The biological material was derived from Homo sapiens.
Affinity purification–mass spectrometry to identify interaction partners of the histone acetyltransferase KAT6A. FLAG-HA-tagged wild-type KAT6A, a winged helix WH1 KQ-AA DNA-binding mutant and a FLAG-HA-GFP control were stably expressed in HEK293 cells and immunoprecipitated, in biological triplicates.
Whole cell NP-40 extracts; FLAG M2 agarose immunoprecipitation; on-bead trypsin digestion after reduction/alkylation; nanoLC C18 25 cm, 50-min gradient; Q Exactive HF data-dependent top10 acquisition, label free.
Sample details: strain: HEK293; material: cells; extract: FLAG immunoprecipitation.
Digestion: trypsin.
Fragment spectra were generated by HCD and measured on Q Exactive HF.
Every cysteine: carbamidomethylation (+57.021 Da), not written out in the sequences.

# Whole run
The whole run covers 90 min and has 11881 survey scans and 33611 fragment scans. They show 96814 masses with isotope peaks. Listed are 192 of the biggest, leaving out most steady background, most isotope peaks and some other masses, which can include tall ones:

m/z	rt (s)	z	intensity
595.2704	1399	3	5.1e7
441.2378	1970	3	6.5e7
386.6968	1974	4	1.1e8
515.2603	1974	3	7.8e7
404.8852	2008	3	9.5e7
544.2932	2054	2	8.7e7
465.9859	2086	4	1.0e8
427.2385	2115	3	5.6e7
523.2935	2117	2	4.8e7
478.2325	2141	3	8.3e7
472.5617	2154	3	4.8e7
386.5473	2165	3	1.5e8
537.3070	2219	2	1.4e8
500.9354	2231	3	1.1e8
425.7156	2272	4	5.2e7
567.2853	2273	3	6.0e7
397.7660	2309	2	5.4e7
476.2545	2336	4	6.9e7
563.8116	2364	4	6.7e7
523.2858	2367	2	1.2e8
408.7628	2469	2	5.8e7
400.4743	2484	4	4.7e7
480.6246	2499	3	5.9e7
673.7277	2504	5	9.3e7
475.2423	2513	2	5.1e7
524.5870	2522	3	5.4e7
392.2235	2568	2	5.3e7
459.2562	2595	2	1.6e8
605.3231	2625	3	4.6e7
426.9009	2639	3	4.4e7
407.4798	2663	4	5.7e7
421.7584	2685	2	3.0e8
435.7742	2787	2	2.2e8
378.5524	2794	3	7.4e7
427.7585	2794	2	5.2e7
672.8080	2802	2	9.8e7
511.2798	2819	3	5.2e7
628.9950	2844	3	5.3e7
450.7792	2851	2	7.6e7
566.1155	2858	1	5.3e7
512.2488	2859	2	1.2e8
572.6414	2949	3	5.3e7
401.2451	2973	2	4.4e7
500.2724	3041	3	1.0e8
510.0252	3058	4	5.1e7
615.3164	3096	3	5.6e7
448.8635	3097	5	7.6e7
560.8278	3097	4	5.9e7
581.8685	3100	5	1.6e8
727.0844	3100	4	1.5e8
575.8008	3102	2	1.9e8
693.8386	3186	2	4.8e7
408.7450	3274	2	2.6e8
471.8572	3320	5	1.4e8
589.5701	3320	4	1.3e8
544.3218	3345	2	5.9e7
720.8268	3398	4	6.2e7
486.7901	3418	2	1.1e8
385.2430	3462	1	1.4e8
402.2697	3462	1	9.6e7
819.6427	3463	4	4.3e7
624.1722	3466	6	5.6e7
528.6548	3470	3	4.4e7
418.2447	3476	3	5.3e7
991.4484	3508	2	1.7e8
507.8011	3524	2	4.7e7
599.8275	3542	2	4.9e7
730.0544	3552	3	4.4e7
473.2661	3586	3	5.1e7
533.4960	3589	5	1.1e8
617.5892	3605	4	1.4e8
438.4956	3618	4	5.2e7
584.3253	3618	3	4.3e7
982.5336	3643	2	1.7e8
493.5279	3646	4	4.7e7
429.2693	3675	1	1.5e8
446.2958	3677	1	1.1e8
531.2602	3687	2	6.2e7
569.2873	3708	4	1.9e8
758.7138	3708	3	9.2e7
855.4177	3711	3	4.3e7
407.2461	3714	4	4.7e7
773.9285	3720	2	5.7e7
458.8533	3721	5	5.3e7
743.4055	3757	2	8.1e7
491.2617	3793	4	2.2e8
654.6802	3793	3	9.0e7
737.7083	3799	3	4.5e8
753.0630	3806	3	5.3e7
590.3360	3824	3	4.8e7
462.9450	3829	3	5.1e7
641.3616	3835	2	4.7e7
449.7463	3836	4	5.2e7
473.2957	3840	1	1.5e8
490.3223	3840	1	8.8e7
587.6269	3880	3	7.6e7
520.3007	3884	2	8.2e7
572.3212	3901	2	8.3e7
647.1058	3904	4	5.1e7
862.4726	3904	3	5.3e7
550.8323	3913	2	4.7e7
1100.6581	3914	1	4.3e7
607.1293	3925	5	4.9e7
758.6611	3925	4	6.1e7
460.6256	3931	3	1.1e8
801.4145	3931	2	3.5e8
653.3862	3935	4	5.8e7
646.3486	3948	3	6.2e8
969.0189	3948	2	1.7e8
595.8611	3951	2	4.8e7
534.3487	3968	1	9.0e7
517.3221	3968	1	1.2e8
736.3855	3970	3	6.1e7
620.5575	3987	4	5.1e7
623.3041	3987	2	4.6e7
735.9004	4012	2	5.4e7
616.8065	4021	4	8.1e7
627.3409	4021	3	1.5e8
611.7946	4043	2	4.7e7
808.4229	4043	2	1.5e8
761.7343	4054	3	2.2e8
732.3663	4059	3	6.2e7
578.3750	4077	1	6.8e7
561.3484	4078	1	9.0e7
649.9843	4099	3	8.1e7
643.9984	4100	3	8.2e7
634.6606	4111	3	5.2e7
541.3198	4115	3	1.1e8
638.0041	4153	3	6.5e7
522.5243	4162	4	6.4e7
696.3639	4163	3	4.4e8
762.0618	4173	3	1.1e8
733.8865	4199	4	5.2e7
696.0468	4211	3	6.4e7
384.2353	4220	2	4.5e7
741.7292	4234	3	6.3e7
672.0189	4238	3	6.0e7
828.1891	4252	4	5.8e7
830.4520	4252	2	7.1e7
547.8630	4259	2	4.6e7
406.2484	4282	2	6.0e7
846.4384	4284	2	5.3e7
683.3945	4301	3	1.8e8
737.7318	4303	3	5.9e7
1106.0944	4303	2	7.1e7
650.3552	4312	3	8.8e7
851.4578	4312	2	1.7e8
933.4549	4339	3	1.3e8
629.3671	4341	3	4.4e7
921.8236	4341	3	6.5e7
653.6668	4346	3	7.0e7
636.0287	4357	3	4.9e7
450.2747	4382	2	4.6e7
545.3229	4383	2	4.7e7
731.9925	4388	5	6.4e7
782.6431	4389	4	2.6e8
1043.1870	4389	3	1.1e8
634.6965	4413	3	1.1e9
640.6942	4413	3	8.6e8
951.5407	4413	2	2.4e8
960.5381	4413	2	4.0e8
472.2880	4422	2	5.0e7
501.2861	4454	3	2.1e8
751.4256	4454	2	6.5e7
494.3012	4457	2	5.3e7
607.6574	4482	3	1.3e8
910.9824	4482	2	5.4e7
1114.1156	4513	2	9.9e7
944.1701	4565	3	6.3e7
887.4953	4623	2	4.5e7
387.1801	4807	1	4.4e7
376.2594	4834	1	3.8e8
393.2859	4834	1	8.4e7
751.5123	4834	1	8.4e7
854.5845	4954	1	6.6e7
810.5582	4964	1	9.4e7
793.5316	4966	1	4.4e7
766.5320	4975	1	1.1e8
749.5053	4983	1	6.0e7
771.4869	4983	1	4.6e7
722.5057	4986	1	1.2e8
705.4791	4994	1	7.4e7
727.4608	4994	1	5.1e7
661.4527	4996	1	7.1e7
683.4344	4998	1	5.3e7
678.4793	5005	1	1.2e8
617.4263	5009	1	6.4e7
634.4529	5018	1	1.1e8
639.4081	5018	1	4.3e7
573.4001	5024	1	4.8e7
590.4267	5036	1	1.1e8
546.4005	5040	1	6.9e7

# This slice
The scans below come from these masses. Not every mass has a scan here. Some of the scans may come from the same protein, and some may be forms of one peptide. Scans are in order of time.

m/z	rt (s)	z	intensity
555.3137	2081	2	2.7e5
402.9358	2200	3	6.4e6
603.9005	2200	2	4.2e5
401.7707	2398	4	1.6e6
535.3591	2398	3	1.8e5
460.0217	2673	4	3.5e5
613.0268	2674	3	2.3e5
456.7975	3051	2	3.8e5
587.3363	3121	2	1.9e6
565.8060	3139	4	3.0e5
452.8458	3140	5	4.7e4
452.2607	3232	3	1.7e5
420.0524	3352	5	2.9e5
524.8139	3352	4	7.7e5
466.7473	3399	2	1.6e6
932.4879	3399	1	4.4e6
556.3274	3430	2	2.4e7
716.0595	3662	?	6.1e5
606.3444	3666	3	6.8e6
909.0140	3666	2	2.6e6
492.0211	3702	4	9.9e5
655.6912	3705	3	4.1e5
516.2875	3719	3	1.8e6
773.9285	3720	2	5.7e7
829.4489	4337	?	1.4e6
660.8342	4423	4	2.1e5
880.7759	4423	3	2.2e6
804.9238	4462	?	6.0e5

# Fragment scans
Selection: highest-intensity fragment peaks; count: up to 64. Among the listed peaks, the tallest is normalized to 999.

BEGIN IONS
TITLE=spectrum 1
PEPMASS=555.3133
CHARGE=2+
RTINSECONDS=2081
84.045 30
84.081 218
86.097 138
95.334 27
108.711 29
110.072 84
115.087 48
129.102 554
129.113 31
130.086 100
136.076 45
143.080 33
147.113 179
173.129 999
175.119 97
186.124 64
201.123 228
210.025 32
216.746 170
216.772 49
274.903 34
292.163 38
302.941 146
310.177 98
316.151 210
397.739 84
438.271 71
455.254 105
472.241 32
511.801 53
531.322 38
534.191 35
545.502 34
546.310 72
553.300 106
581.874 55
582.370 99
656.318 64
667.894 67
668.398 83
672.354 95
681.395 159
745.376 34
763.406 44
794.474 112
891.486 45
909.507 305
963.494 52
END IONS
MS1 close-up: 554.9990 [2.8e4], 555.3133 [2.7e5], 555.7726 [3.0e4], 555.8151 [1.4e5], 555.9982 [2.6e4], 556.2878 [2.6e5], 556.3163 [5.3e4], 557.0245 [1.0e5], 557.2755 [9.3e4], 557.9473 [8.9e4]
First choice: SIDLKDKYK (confident)
Fragment assignments: {"147.113": "y1", "310.177": "y2", "438.271": "y3", "553.300": "y4", "681.395": "y5", "794.474": "y6", "397.739": "y6^2", "909.507": "y7", "455.254": "y7^2", "511.801": "y8^2", "201.123": "b2", "316.151": "b3", "672.354": "b6", "129.102": "y1-H2O", "130.086": "y1-NH3", "292.163": "y2-H2O", "891.486": "y7-H2O", "173.129": "a2", "546.310": "precursor-H2O^2", "472.241": "int. DLKD", "84.081": "Imm-K-NH3", "86.097": "Imm-L/I", "136.076": "Imm-Y"}

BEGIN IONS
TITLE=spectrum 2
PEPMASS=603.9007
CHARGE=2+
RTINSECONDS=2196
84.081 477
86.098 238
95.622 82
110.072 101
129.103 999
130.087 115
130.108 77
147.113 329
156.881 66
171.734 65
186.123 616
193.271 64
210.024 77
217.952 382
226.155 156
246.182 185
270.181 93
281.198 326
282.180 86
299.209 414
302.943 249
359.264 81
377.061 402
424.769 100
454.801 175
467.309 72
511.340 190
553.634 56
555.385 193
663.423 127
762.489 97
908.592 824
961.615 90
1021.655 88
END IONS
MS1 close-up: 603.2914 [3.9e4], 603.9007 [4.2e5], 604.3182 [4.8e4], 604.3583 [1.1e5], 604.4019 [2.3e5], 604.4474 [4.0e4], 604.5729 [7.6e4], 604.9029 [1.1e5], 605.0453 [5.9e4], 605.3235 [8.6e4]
First choice: GKLPKQPVIVK (confident)
Fragment assignments: {"147.113": "y1", "246.182": "y2", "359.264": "y3", "555.385": "y5", "908.592": "y8", "454.801": "y8^2", "511.340": "y9^2", "186.123": "b2", "299.209": "b3", "424.769": "b8^2", "961.615": "b9", "129.103": "y1-H2O", "130.087": "y1-NH3", "281.198": "b3-H2O", "282.180": "b3-NH3", "226.155": "int. PK", "84.081": "Imm-K-NH3", "86.098": "Imm-L/I", "130.108": "y1-H2O 13C"}

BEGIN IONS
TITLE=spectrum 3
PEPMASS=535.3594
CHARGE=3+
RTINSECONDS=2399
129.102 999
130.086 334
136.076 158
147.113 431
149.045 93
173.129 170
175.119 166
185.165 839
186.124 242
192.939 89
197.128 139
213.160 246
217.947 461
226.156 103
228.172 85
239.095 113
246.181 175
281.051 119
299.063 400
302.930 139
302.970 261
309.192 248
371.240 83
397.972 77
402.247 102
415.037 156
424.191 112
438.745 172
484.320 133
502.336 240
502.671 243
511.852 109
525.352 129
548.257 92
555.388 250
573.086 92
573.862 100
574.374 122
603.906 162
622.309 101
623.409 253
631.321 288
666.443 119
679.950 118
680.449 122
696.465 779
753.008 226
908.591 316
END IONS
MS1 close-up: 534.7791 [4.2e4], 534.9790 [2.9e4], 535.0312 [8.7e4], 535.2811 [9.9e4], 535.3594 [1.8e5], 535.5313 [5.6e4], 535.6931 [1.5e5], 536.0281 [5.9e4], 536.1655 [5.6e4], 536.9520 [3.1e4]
Relative to scan 2, this peptide measures about 397.27 Da heavier. Recurring here: that scan's y1, y2, y5 and y8. Moved by the same mass, divided by the ion's charge: that scan's b3 to 696.465 (b7 here), b8^2 to 623.409 (b12^2 here).
First choice: VLGKGKLPKQPVIVK (confident)
Fragment assignments: {"147.113": "y1", "246.181": "y2", "555.388": "y5", "908.591": "y8", "603.906": "y11^2", "753.008": "y14^2", "502.336": "y14^3", "213.160": "b2", "696.465": "b7", "525.352": "b10^2", "573.862": "b11^2", "623.409": "b12^2", "679.950": "b13^2", "129.102": "y1-H2O", "130.086": "y1-NH3", "228.172": "y2-H2O", "185.165": "a2", "186.124": "int. GK", "197.128": "int. PV", "226.156": "int. PK", "371.240": "int. GKGK", "502.671": "y14^3 13C", "680.449": "b13^2 13C"}

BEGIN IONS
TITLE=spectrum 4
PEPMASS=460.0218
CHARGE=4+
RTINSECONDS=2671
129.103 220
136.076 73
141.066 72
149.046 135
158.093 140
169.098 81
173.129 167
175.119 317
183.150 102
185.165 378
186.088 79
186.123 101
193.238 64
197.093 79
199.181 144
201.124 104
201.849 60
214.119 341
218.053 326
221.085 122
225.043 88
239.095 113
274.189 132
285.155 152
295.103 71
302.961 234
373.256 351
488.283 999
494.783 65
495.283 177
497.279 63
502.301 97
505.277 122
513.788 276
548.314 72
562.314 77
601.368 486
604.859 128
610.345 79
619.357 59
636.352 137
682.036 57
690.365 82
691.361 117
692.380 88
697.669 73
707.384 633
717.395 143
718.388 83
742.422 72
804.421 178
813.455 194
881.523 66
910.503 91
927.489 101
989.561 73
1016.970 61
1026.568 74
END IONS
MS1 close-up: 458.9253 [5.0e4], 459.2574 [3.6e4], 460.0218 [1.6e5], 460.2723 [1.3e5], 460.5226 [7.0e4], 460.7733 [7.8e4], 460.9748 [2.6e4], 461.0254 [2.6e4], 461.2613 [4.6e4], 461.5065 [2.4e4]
First choice: VNAAKNKTGAAPIIDVVR (confident)
Fragment assignments: {"175.119": "y1", "274.189": "y2", "373.256": "y3", "488.283": "y4", "601.368": "y5", "214.119": "b2", "285.155": "b3", "1026.568": "b11", "513.788": "b11^2", "562.314": "b12^2", "158.093": "y1-NH3", "197.093": "b2-NH3", "505.277": "b11-NH3^2", "610.345": "b13-NH3^2", "186.123": "a2", "169.098": "int. AP", "186.088": "int. NA"}

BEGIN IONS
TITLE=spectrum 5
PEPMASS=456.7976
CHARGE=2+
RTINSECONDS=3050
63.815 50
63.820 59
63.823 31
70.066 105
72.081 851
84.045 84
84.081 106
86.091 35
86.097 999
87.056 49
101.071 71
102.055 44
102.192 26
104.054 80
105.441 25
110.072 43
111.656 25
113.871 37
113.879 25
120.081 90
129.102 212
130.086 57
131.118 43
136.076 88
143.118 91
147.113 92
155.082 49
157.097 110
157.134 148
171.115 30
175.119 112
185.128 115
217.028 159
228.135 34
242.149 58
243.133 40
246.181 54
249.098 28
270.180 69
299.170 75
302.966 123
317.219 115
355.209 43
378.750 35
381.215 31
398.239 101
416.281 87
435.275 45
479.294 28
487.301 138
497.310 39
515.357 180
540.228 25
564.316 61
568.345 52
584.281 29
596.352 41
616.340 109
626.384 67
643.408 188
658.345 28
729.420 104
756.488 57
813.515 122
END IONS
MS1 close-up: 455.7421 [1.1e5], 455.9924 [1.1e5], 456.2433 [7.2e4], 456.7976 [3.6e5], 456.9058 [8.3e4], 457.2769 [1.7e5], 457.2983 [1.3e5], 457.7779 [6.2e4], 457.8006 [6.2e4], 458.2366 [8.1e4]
First choice: VGLQVVAVK (confident)
Fragment assignments: {"147.113": "y1", "246.181": "y2", "317.219": "y3", "416.281": "y4", "515.357": "y5", "643.408": "y6", "756.488": "y7", "378.750": "y7^2", "813.515": "y8", "157.097": "b2", "270.180": "b3", "398.239": "b4", "497.310": "b5", "130.086": "y1-NH3", "626.384": "y6-NH3", "381.215": "b4-NH3", "479.294": "b5-H2O", "129.102": "a2", "228.135": "int. QV", "242.149": "int. LQ", "299.170": "int. GLQ", "72.081": "Imm-V", "84.045": "Imm-Q-NH3", "84.081": "Imm-K-NH3", "86.097": "Imm-L/I", "101.071": "Imm-Q"}

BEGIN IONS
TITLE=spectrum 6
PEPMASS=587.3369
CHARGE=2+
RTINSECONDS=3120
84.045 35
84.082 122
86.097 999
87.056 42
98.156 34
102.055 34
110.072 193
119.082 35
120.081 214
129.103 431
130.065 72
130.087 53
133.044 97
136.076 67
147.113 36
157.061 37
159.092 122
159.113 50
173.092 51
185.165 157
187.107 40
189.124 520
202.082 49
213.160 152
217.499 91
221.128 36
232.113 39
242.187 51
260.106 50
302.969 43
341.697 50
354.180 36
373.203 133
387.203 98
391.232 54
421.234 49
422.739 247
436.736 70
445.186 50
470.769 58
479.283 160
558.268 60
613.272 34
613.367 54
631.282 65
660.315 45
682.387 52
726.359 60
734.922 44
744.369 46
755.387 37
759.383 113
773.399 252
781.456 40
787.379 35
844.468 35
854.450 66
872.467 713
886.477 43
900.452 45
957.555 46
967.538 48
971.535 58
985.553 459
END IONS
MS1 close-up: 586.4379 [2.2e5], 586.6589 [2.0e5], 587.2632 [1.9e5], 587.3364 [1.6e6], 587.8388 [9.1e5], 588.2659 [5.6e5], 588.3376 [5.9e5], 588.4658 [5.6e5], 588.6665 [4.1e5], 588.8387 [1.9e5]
First choice: IKSVGGACVLVA (fairly confident)
Fragment assignments: {"189.124": "y2", "242.187": "b2", "613.367": "b7", "773.399": "b8", "387.203": "b8^2", "872.467": "b9", "436.736": "b9^2", "985.553": "b10", "755.387": "b8-H2O", "854.450": "b9-H2O", "967.538": "b10-H2O", "844.468": "a9", "957.555": "a10", "159.113": "int. SV-CO", "185.165": "int. VL-CO", "187.107": "int. SV", "213.160": "int. VL", "232.113": "int. CV-CO", "260.106": "int. CV", "84.082": "Imm-K-NH3", "86.097": "Imm-L/I", "133.044": "Imm-C(cam)"}

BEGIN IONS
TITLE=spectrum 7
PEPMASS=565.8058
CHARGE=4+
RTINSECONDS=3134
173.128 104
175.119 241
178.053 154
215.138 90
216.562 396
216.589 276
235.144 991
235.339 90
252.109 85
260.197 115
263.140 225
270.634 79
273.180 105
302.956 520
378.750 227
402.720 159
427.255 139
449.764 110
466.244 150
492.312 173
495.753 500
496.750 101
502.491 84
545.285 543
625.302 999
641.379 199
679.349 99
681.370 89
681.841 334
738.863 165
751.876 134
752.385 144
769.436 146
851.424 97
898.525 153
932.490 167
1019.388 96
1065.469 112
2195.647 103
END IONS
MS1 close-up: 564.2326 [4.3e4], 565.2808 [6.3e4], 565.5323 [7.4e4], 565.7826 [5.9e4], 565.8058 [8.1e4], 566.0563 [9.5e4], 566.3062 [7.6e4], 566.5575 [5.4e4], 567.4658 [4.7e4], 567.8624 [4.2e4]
First choice: IRKLCLNICVGESGDRLTR (fairly confident)
Fragment assignments: {"175.119": "y1", "273.180": "y4^2", "402.720": "y7^2", "495.753": "y9^2", "545.285": "y10^2", "625.302": "y11^2", "681.841": "y12^2", "738.863": "y13^2", "898.525": "b7", "449.764": "b7^2"}

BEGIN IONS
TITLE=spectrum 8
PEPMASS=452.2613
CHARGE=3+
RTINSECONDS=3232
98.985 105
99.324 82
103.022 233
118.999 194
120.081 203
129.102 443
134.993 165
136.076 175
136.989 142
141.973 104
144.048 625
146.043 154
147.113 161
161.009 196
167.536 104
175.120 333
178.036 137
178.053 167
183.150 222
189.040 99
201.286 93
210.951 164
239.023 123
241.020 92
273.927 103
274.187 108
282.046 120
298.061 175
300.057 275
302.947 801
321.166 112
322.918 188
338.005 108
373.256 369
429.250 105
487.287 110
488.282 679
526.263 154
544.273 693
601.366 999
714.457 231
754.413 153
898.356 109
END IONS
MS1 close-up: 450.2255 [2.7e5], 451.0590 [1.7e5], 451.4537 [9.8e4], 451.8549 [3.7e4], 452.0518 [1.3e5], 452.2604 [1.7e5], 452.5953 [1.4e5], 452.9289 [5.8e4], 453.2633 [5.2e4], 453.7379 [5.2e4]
Compared with scan 4, the neutral mass is about 482.30 Da lighter. Recurring here: that scan's y1, y2, y3, y4 and y5. Moved by the same mass, divided by the ion's charge: scan 4's b11 to 544.273 (b6 here), b12^2 to 321.166 (b7^2 here).
First choice: N[+0.9840]KTGAAPIIDVVR (fairly confident)
Fragment assignments: {"175.120": "y1", "274.187": "y2", "373.256": "y3", "488.282": "y4", "601.366": "y5", "714.457": "y6", "544.273": "b6", "321.166": "b7^2", "754.413": "b8", "526.263": "b6-H2O"}

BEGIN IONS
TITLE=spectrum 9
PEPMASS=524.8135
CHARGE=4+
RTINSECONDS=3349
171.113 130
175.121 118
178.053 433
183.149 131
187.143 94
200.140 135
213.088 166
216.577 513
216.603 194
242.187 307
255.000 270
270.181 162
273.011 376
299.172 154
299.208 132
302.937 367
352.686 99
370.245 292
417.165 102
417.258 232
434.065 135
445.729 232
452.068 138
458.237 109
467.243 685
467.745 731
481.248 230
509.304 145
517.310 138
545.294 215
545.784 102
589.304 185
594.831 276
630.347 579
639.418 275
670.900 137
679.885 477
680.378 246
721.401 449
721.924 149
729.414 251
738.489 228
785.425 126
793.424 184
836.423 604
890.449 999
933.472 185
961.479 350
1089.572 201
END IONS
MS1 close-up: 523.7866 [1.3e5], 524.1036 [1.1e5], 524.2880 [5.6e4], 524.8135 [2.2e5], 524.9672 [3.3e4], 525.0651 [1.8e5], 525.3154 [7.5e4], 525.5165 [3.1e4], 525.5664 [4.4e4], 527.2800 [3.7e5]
First choice: LKVGLQVVAVKAPGFGDNRK (confident)
Fragment assignments: {"417.258": "y3", "589.304": "y5", "890.449": "y8", "445.729": "y8^2", "961.479": "y9", "481.248": "y9^2", "1089.572": "y10", "545.294": "y10^2", "594.831": "y11^2", "630.347": "y12^2", "679.885": "y13^2", "729.414": "y14^2", "242.187": "b2", "639.418": "b6", "738.489": "b7", "270.181": "int. VGL", "299.172": "int. GLQ", "299.208": "int. AVK", "370.245": "int. AVKA"}

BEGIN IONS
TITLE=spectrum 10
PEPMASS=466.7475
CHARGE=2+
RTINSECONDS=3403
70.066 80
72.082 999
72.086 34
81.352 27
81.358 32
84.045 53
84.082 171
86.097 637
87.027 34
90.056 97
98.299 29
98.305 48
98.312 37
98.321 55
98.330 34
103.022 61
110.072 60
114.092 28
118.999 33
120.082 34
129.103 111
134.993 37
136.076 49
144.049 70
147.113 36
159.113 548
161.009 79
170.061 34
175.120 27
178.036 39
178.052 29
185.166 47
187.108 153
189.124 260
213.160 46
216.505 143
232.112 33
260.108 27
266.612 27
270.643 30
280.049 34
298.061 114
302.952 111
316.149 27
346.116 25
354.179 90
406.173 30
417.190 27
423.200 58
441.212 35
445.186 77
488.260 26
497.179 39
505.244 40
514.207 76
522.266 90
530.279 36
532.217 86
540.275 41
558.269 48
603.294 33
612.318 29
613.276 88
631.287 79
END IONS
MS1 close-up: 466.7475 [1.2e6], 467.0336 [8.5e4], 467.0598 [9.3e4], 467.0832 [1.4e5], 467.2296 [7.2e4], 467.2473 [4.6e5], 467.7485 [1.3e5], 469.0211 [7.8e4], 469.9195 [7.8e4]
Relative to scan 6, the neutral mass is about 241.18 Da lighter. The peaks in common include scan 6's y2. Moved by the same mass: scan 6's b8 to 532.217 (b6 here), b9 to 631.287 (b7 here).
First choice: SVGGACVLVA (confident)
Fragment assignments: {"90.056": "y1", "189.124": "y2", "187.108": "b2", "532.217": "b6", "631.287": "b7", "354.179": "b5-H2O", "514.207": "b6-H2O", "613.276": "b7-H2O", "159.113": "a2", "603.294": "a7", "185.166": "int. VL-CO", "213.160": "int. VL", "232.112": "int. CV-CO", "260.108": "int. CV", "346.116": "int. GGAC", "72.082": "Imm-V", "86.097": "Imm-L/I"}

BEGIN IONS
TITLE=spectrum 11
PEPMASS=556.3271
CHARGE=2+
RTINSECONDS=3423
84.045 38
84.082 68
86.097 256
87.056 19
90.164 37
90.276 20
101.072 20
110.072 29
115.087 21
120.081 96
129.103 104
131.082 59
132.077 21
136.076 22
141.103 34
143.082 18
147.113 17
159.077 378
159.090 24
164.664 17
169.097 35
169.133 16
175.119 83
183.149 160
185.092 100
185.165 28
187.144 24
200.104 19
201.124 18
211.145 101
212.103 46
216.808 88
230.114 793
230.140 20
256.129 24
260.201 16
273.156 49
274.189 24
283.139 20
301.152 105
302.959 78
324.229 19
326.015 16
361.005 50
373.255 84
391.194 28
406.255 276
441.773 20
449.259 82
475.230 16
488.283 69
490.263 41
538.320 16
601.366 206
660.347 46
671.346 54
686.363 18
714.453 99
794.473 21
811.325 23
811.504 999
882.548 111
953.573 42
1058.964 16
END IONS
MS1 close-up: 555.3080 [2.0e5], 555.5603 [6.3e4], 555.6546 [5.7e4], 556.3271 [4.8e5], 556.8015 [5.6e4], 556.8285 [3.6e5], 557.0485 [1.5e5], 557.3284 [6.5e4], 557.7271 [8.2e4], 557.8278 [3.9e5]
Compared with scan 4, this peptide measures about 725.42 Da lighter. Shared peaks include that scan's y1, y2, y3, y4 and y5. Shifted by that mass: scan 4's b11 to 301.152 (b4 here).
First choice: TGAAPIIDVVR (confident)
Fragment assignments: {"175.119": "y1", "274.189": "y2", "373.255": "y3", "488.283": "y4", "601.366": "y5", "714.453": "y6", "811.504": "y7", "406.255": "y7^2", "882.548": "y8", "441.773": "y8^2", "953.573": "y9", "159.077": "b2", "230.114": "b3", "301.152": "b4", "794.473": "y7-NH3", "212.103": "b3-H2O", "283.139": "b4-H2O", "131.082": "a2", "273.156": "a4", "115.087": "int. AA-CO", "141.103": "int. AP-CO", "143.082": "int. AA", "169.097": "int. AP", "183.149": "int. PI-CO", "200.104": "int. GAA", "211.145": "int. PI", "324.229": "int. PII", "86.097": "Imm-L/I"}

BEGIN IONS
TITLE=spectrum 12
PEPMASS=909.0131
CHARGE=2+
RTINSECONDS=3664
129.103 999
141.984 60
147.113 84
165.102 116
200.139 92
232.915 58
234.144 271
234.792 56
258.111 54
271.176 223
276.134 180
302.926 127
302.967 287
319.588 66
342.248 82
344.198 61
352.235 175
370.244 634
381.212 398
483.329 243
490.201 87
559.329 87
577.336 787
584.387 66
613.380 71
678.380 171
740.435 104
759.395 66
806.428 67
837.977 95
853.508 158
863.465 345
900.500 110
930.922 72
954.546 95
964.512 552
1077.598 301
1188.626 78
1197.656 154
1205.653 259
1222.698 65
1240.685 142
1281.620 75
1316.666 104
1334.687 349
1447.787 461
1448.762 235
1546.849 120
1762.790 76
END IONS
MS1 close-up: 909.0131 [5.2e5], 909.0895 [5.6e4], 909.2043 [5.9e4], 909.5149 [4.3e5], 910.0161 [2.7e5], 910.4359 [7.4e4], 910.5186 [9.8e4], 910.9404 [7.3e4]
First choice: AAKVLEQLTGQTPVFSK (confident)
Fragment assignments: {"147.113": "y1", "234.144": "y2", "381.212": "y3", "577.336": "y5", "678.380": "y6", "806.428": "y7", "863.465": "y8", "964.512": "y9", "1077.598": "y10", "1205.653": "y11", "1334.687": "y12", "1447.787": "y13", "1546.849": "y14", "837.977": "y15^2", "271.176": "b3", "370.244": "b4", "483.329": "b5", "740.435": "b7", "853.508": "b8", "954.546": "b9", "1240.685": "b12", "129.103": "y1-H2O", "559.329": "y5-H2O", "1188.626": "y11-NH3", "1316.666": "y12-H2O", "352.235": "b4-H2O", "1222.698": "b12-H2O", "342.248": "a4", "900.500": "precursor-NH3^2", "200.139": "int. AK", "344.198": "int. PVF"}

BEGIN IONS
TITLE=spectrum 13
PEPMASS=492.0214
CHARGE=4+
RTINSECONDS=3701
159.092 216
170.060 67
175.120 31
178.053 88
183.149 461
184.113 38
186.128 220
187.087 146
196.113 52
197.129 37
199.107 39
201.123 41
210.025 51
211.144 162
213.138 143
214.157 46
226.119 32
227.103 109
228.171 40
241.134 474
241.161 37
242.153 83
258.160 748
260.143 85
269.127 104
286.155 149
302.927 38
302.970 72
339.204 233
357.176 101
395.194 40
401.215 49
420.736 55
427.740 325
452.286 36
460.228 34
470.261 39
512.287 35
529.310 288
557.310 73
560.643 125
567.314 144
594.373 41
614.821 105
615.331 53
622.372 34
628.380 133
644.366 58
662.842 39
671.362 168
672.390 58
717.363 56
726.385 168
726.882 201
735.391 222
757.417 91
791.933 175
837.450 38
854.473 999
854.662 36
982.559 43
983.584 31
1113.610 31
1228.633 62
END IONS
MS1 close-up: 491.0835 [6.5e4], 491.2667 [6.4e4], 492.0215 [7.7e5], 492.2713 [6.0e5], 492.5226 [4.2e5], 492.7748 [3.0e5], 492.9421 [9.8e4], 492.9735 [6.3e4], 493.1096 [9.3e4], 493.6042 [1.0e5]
First choice: WVPLQIDMKPEVPREK (confident)
Fragment assignments: {"529.310": "y4", "628.380": "y5", "757.417": "y6", "854.473": "y7", "427.740": "y7^2", "982.559": "y8", "1113.610": "y9", "557.310": "y9^2", "1228.633": "y10", "614.821": "y10^2", "671.362": "y11^2", "735.391": "y12^2", "791.933": "y13^2", "560.643": "y14^3", "420.736": "y14^4", "286.155": "b2", "512.287": "y4-NH3", "837.450": "y7-NH3", "662.842": "y11-NH3^2", "726.385": "y12-H2O^2", "726.882": "y12-NH3^2", "258.160": "a2", "183.149": "int. PL-CO", "197.129": "int. VP", "199.107": "int. PE-CO", "211.144": "int. PL", "227.103": "int. PE", "260.143": "int. MK", "339.204": "int. PLQ", "357.176": "int. QID", "452.286": "int. PLQI", "470.261": "int. LQID", "567.314": "int. PLQID", "159.092": "Imm-W"}

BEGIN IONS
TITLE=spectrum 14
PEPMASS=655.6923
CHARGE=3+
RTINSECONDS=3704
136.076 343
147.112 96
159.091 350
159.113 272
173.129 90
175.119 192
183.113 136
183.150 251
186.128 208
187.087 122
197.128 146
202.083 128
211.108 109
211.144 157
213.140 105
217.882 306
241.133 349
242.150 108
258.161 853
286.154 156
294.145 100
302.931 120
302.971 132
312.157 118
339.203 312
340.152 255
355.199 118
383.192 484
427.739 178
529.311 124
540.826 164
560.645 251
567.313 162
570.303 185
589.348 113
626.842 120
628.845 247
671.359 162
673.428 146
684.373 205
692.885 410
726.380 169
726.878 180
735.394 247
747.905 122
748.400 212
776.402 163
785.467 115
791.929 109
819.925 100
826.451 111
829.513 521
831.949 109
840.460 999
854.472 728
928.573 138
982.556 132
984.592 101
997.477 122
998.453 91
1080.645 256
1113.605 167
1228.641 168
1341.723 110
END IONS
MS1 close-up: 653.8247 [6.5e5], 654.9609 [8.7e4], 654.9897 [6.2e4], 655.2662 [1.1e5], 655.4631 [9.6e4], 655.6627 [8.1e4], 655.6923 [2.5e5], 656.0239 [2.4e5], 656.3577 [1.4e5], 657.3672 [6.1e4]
The same neutral mass as scan 13, in a different charge state and at about the same time. Shared peaks include scan 13's y7^2, y8, y9, y10, y11^2, y12^2, y13^2 and y14^3.
First choice: WVPLQIDMKPEVPREK (confident)
Fragment assignments: {"147.112": "y1", "529.311": "y4", "854.472": "y7", "427.739": "y7^2", "982.556": "y8", "1113.605": "y9", "1228.641": "y10", "1341.723": "y11", "671.359": "y11^2", "735.394": "y12^2", "791.929": "y13^2", "840.460": "y14^2", "560.645": "y14^3", "286.154": "b2", "726.380": "y12-H2O^2", "726.878": "y12-NH3^2", "831.949": "y14-NH3^2", "258.161": "a2", "339.203": "int. PLQ", "355.199": "int. KPE", "567.313": "int. PLQID", "159.091": "Imm-W"}

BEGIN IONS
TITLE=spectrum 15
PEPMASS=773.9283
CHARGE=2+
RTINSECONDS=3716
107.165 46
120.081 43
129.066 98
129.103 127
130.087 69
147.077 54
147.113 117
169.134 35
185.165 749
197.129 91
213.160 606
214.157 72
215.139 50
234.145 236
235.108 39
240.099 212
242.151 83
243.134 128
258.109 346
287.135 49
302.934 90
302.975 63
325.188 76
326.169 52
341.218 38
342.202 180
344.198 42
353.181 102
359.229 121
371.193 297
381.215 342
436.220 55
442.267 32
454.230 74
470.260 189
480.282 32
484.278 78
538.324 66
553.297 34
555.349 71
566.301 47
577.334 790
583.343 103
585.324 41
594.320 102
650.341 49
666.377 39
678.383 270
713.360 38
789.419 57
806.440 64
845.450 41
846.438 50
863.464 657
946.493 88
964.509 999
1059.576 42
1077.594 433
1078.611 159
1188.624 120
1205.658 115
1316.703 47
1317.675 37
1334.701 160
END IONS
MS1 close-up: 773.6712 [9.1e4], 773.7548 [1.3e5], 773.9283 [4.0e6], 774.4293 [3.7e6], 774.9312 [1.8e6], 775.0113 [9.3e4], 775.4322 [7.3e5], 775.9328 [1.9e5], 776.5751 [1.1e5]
Relative to scan 12, the neutral mass is about 270.17 Da lighter. The peaks in common include scan 12's y5, y6, y7, y8, y9, y10, y11 and y12. Shifted by that mass: that scan's b5 to 213.160 (b2 here), b7 to 470.260 (b4 here), b8 to 583.343 (b5 here).
First choice: VLEQLTGQTPVFSK (confident)
Fragment assignments: {"147.113": "y1", "234.145": "y2", "381.215": "y3", "480.282": "y4", "577.334": "y5", "678.383": "y6", "806.440": "y7", "863.464": "y8", "964.509": "y9", "1077.594": "y10", "1205.658": "y11", "1334.701": "y12", "213.160": "b2", "342.202": "b3", "470.260": "b4", "583.343": "b5", "129.103": "y1-H2O", "130.087": "y1-NH3", "789.419": "y7-NH3", "845.450": "y8-H2O", "846.438": "y8-NH3", "946.493": "y9-H2O", "1059.576": "y10-H2O", "1188.624": "y11-NH3", "594.320": "y11-H2O^2", "1317.675": "y12-NH3", "666.377": "b6-H2O", "185.165": "a2", "442.267": "a4", "555.349": "a5", "169.134": "int. PV-CO", "197.129": "int. PV", "214.157": "int. QL-CO", "215.139": "int. LT", "235.108": "int. FS", "240.099": "int. EQ-H2O", "242.151": "int. QL", "243.134": "int. LE", "258.109": "int. EQ", "287.135": "int. TGQ", "344.198": "int. PVF", "353.181": "int. LEQ-H2O", "371.193": "int. LEQ", "484.278": "int. LEQL", "120.081": "Imm-F"}

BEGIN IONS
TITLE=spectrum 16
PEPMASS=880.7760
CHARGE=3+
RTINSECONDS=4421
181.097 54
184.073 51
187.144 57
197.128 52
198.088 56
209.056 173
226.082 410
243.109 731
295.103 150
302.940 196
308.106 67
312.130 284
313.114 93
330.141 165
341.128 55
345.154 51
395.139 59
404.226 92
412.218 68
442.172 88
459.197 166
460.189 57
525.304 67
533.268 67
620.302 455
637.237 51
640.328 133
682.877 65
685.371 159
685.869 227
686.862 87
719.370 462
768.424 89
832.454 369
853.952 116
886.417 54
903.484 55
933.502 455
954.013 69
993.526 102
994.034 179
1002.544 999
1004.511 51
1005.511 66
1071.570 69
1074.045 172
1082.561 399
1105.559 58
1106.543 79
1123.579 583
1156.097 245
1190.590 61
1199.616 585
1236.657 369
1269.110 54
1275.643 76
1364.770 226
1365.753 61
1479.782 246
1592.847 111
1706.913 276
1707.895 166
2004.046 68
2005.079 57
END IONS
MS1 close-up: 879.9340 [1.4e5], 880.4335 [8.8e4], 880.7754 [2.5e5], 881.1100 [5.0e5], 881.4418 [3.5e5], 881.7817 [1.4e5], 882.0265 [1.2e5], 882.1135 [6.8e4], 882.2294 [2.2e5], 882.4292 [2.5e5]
First choice: NQSFCPTVNLDKLW[+3.9949]TLVSEQTR (fairly confident)
Fragment assignments: {"404.226": "y3", "533.268": "y4", "620.302": "y5", "719.370": "y6", "832.454": "y7", "933.502": "y8", "1123.579": "y9", "1236.657": "y10", "1364.770": "y11", "682.877": "y11^2", "1479.782": "y12", "1592.847": "y13", "1706.913": "y14", "853.952": "y14^2", "903.484": "y15^2", "954.013": "y16^2", "1002.544": "y17^2", "1082.561": "y18^2", "1156.097": "y19^2", "1199.616": "y20^2", "243.109": "b2", "330.141": "b3", "637.237": "b5", "1105.559": "y9-H2O", "1106.543": "y9-NH3", "993.526": "y17-H2O^2", "994.034": "y17-NH3^2", "1074.045": "y18-NH3^2", "1190.590": "y20-H2O^2", "226.082": "b2-NH3", "312.130": "b3-H2O", "313.114": "b3-NH3", "459.197": "b4-H2O", "460.189": "b4-NH3", "308.106": "int. FC", "395.139": "int. SFC", "412.218": "int. PTVN", "525.304": "int. PTVNL", "640.328": "int. PTVNLD"}

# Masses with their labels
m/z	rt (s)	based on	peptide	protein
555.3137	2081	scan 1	SIDLKDKYK	HSPD1
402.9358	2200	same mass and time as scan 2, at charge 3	GKLPKQPVIVK	RPL27A
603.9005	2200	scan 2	GKLPKQPVIVK	RPL27A
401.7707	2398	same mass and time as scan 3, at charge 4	VLGKGKLPKQPVIVK	RPL27A
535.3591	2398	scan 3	VLGKGKLPKQPVIVK	RPL27A
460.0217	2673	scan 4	VNAAKNKTGAAPIIDVVR	RPL27A
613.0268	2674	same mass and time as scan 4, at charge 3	VNAAKNKTGAAPIIDVVR	RPL27A
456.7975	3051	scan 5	VGLQVVAVK	HSPD1
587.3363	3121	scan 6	IKSVGGACVLVA	RPL27A
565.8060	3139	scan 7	IRKLCLNICVGESGDRLTR	RPL11
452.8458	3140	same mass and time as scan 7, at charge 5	IRKLCLNICVGESGDRLTR	RPL11
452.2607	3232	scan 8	N[+0.9840]KTGAAPIIDVVR	RPL27A
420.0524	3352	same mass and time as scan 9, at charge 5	LKVGLQVVAVKAPGFGDNRK	HSPD1
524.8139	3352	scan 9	LKVGLQVVAVKAPGFGDNRK	HSPD1
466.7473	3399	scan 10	SVGGACVLVA	RPL27A
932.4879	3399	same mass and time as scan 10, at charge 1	SVGGACVLVA	RPL27A
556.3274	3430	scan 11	TGAAPIIDVVR	RPL27A
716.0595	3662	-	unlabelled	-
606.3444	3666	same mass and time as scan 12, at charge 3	AAKVLEQLTGQTPVFSK	RPL11
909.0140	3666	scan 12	AAKVLEQLTGQTPVFSK	RPL11
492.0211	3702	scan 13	WVPLQIDMKPEVPREK	LARP1
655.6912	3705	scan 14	WVPLQIDMKPEVPREK	LARP1
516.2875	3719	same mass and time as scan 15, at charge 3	VLEQLTGQTPVFSK	RPL11
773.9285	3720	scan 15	VLEQLTGQTPVFSK	RPL11
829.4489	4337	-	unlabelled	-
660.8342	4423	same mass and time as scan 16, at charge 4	NQSFCPTVNLDKLW[+3.9949]TLVSEQTR	RPL27A
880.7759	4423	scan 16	NQSFCPTVNLDKLW[+3.9949]TLVSEQTR	RPL27A
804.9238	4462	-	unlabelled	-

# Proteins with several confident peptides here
- Scans 1, 5 and 9: 3 peptides of 60 kDa heat shock protein, mitochondrial (HSPD1, P10809). These scans cover residues 83-91 and 291-310 of its 573 residues.
- Scans 2, 3, 4, 6, 8, 10, 11 and 16: 8 peptides of Large ribosomal subunit protein uL15 (RPL27A, P46776). These scans cover residues 66-105, 111-125 and 137-148 of its 148 residues.
- Scans 7, 12 and 15: 3 peptides of Large ribosomal subunit protein uL5 (RPL11, P62913). These scans cover residues 17-52 of its 178 residues.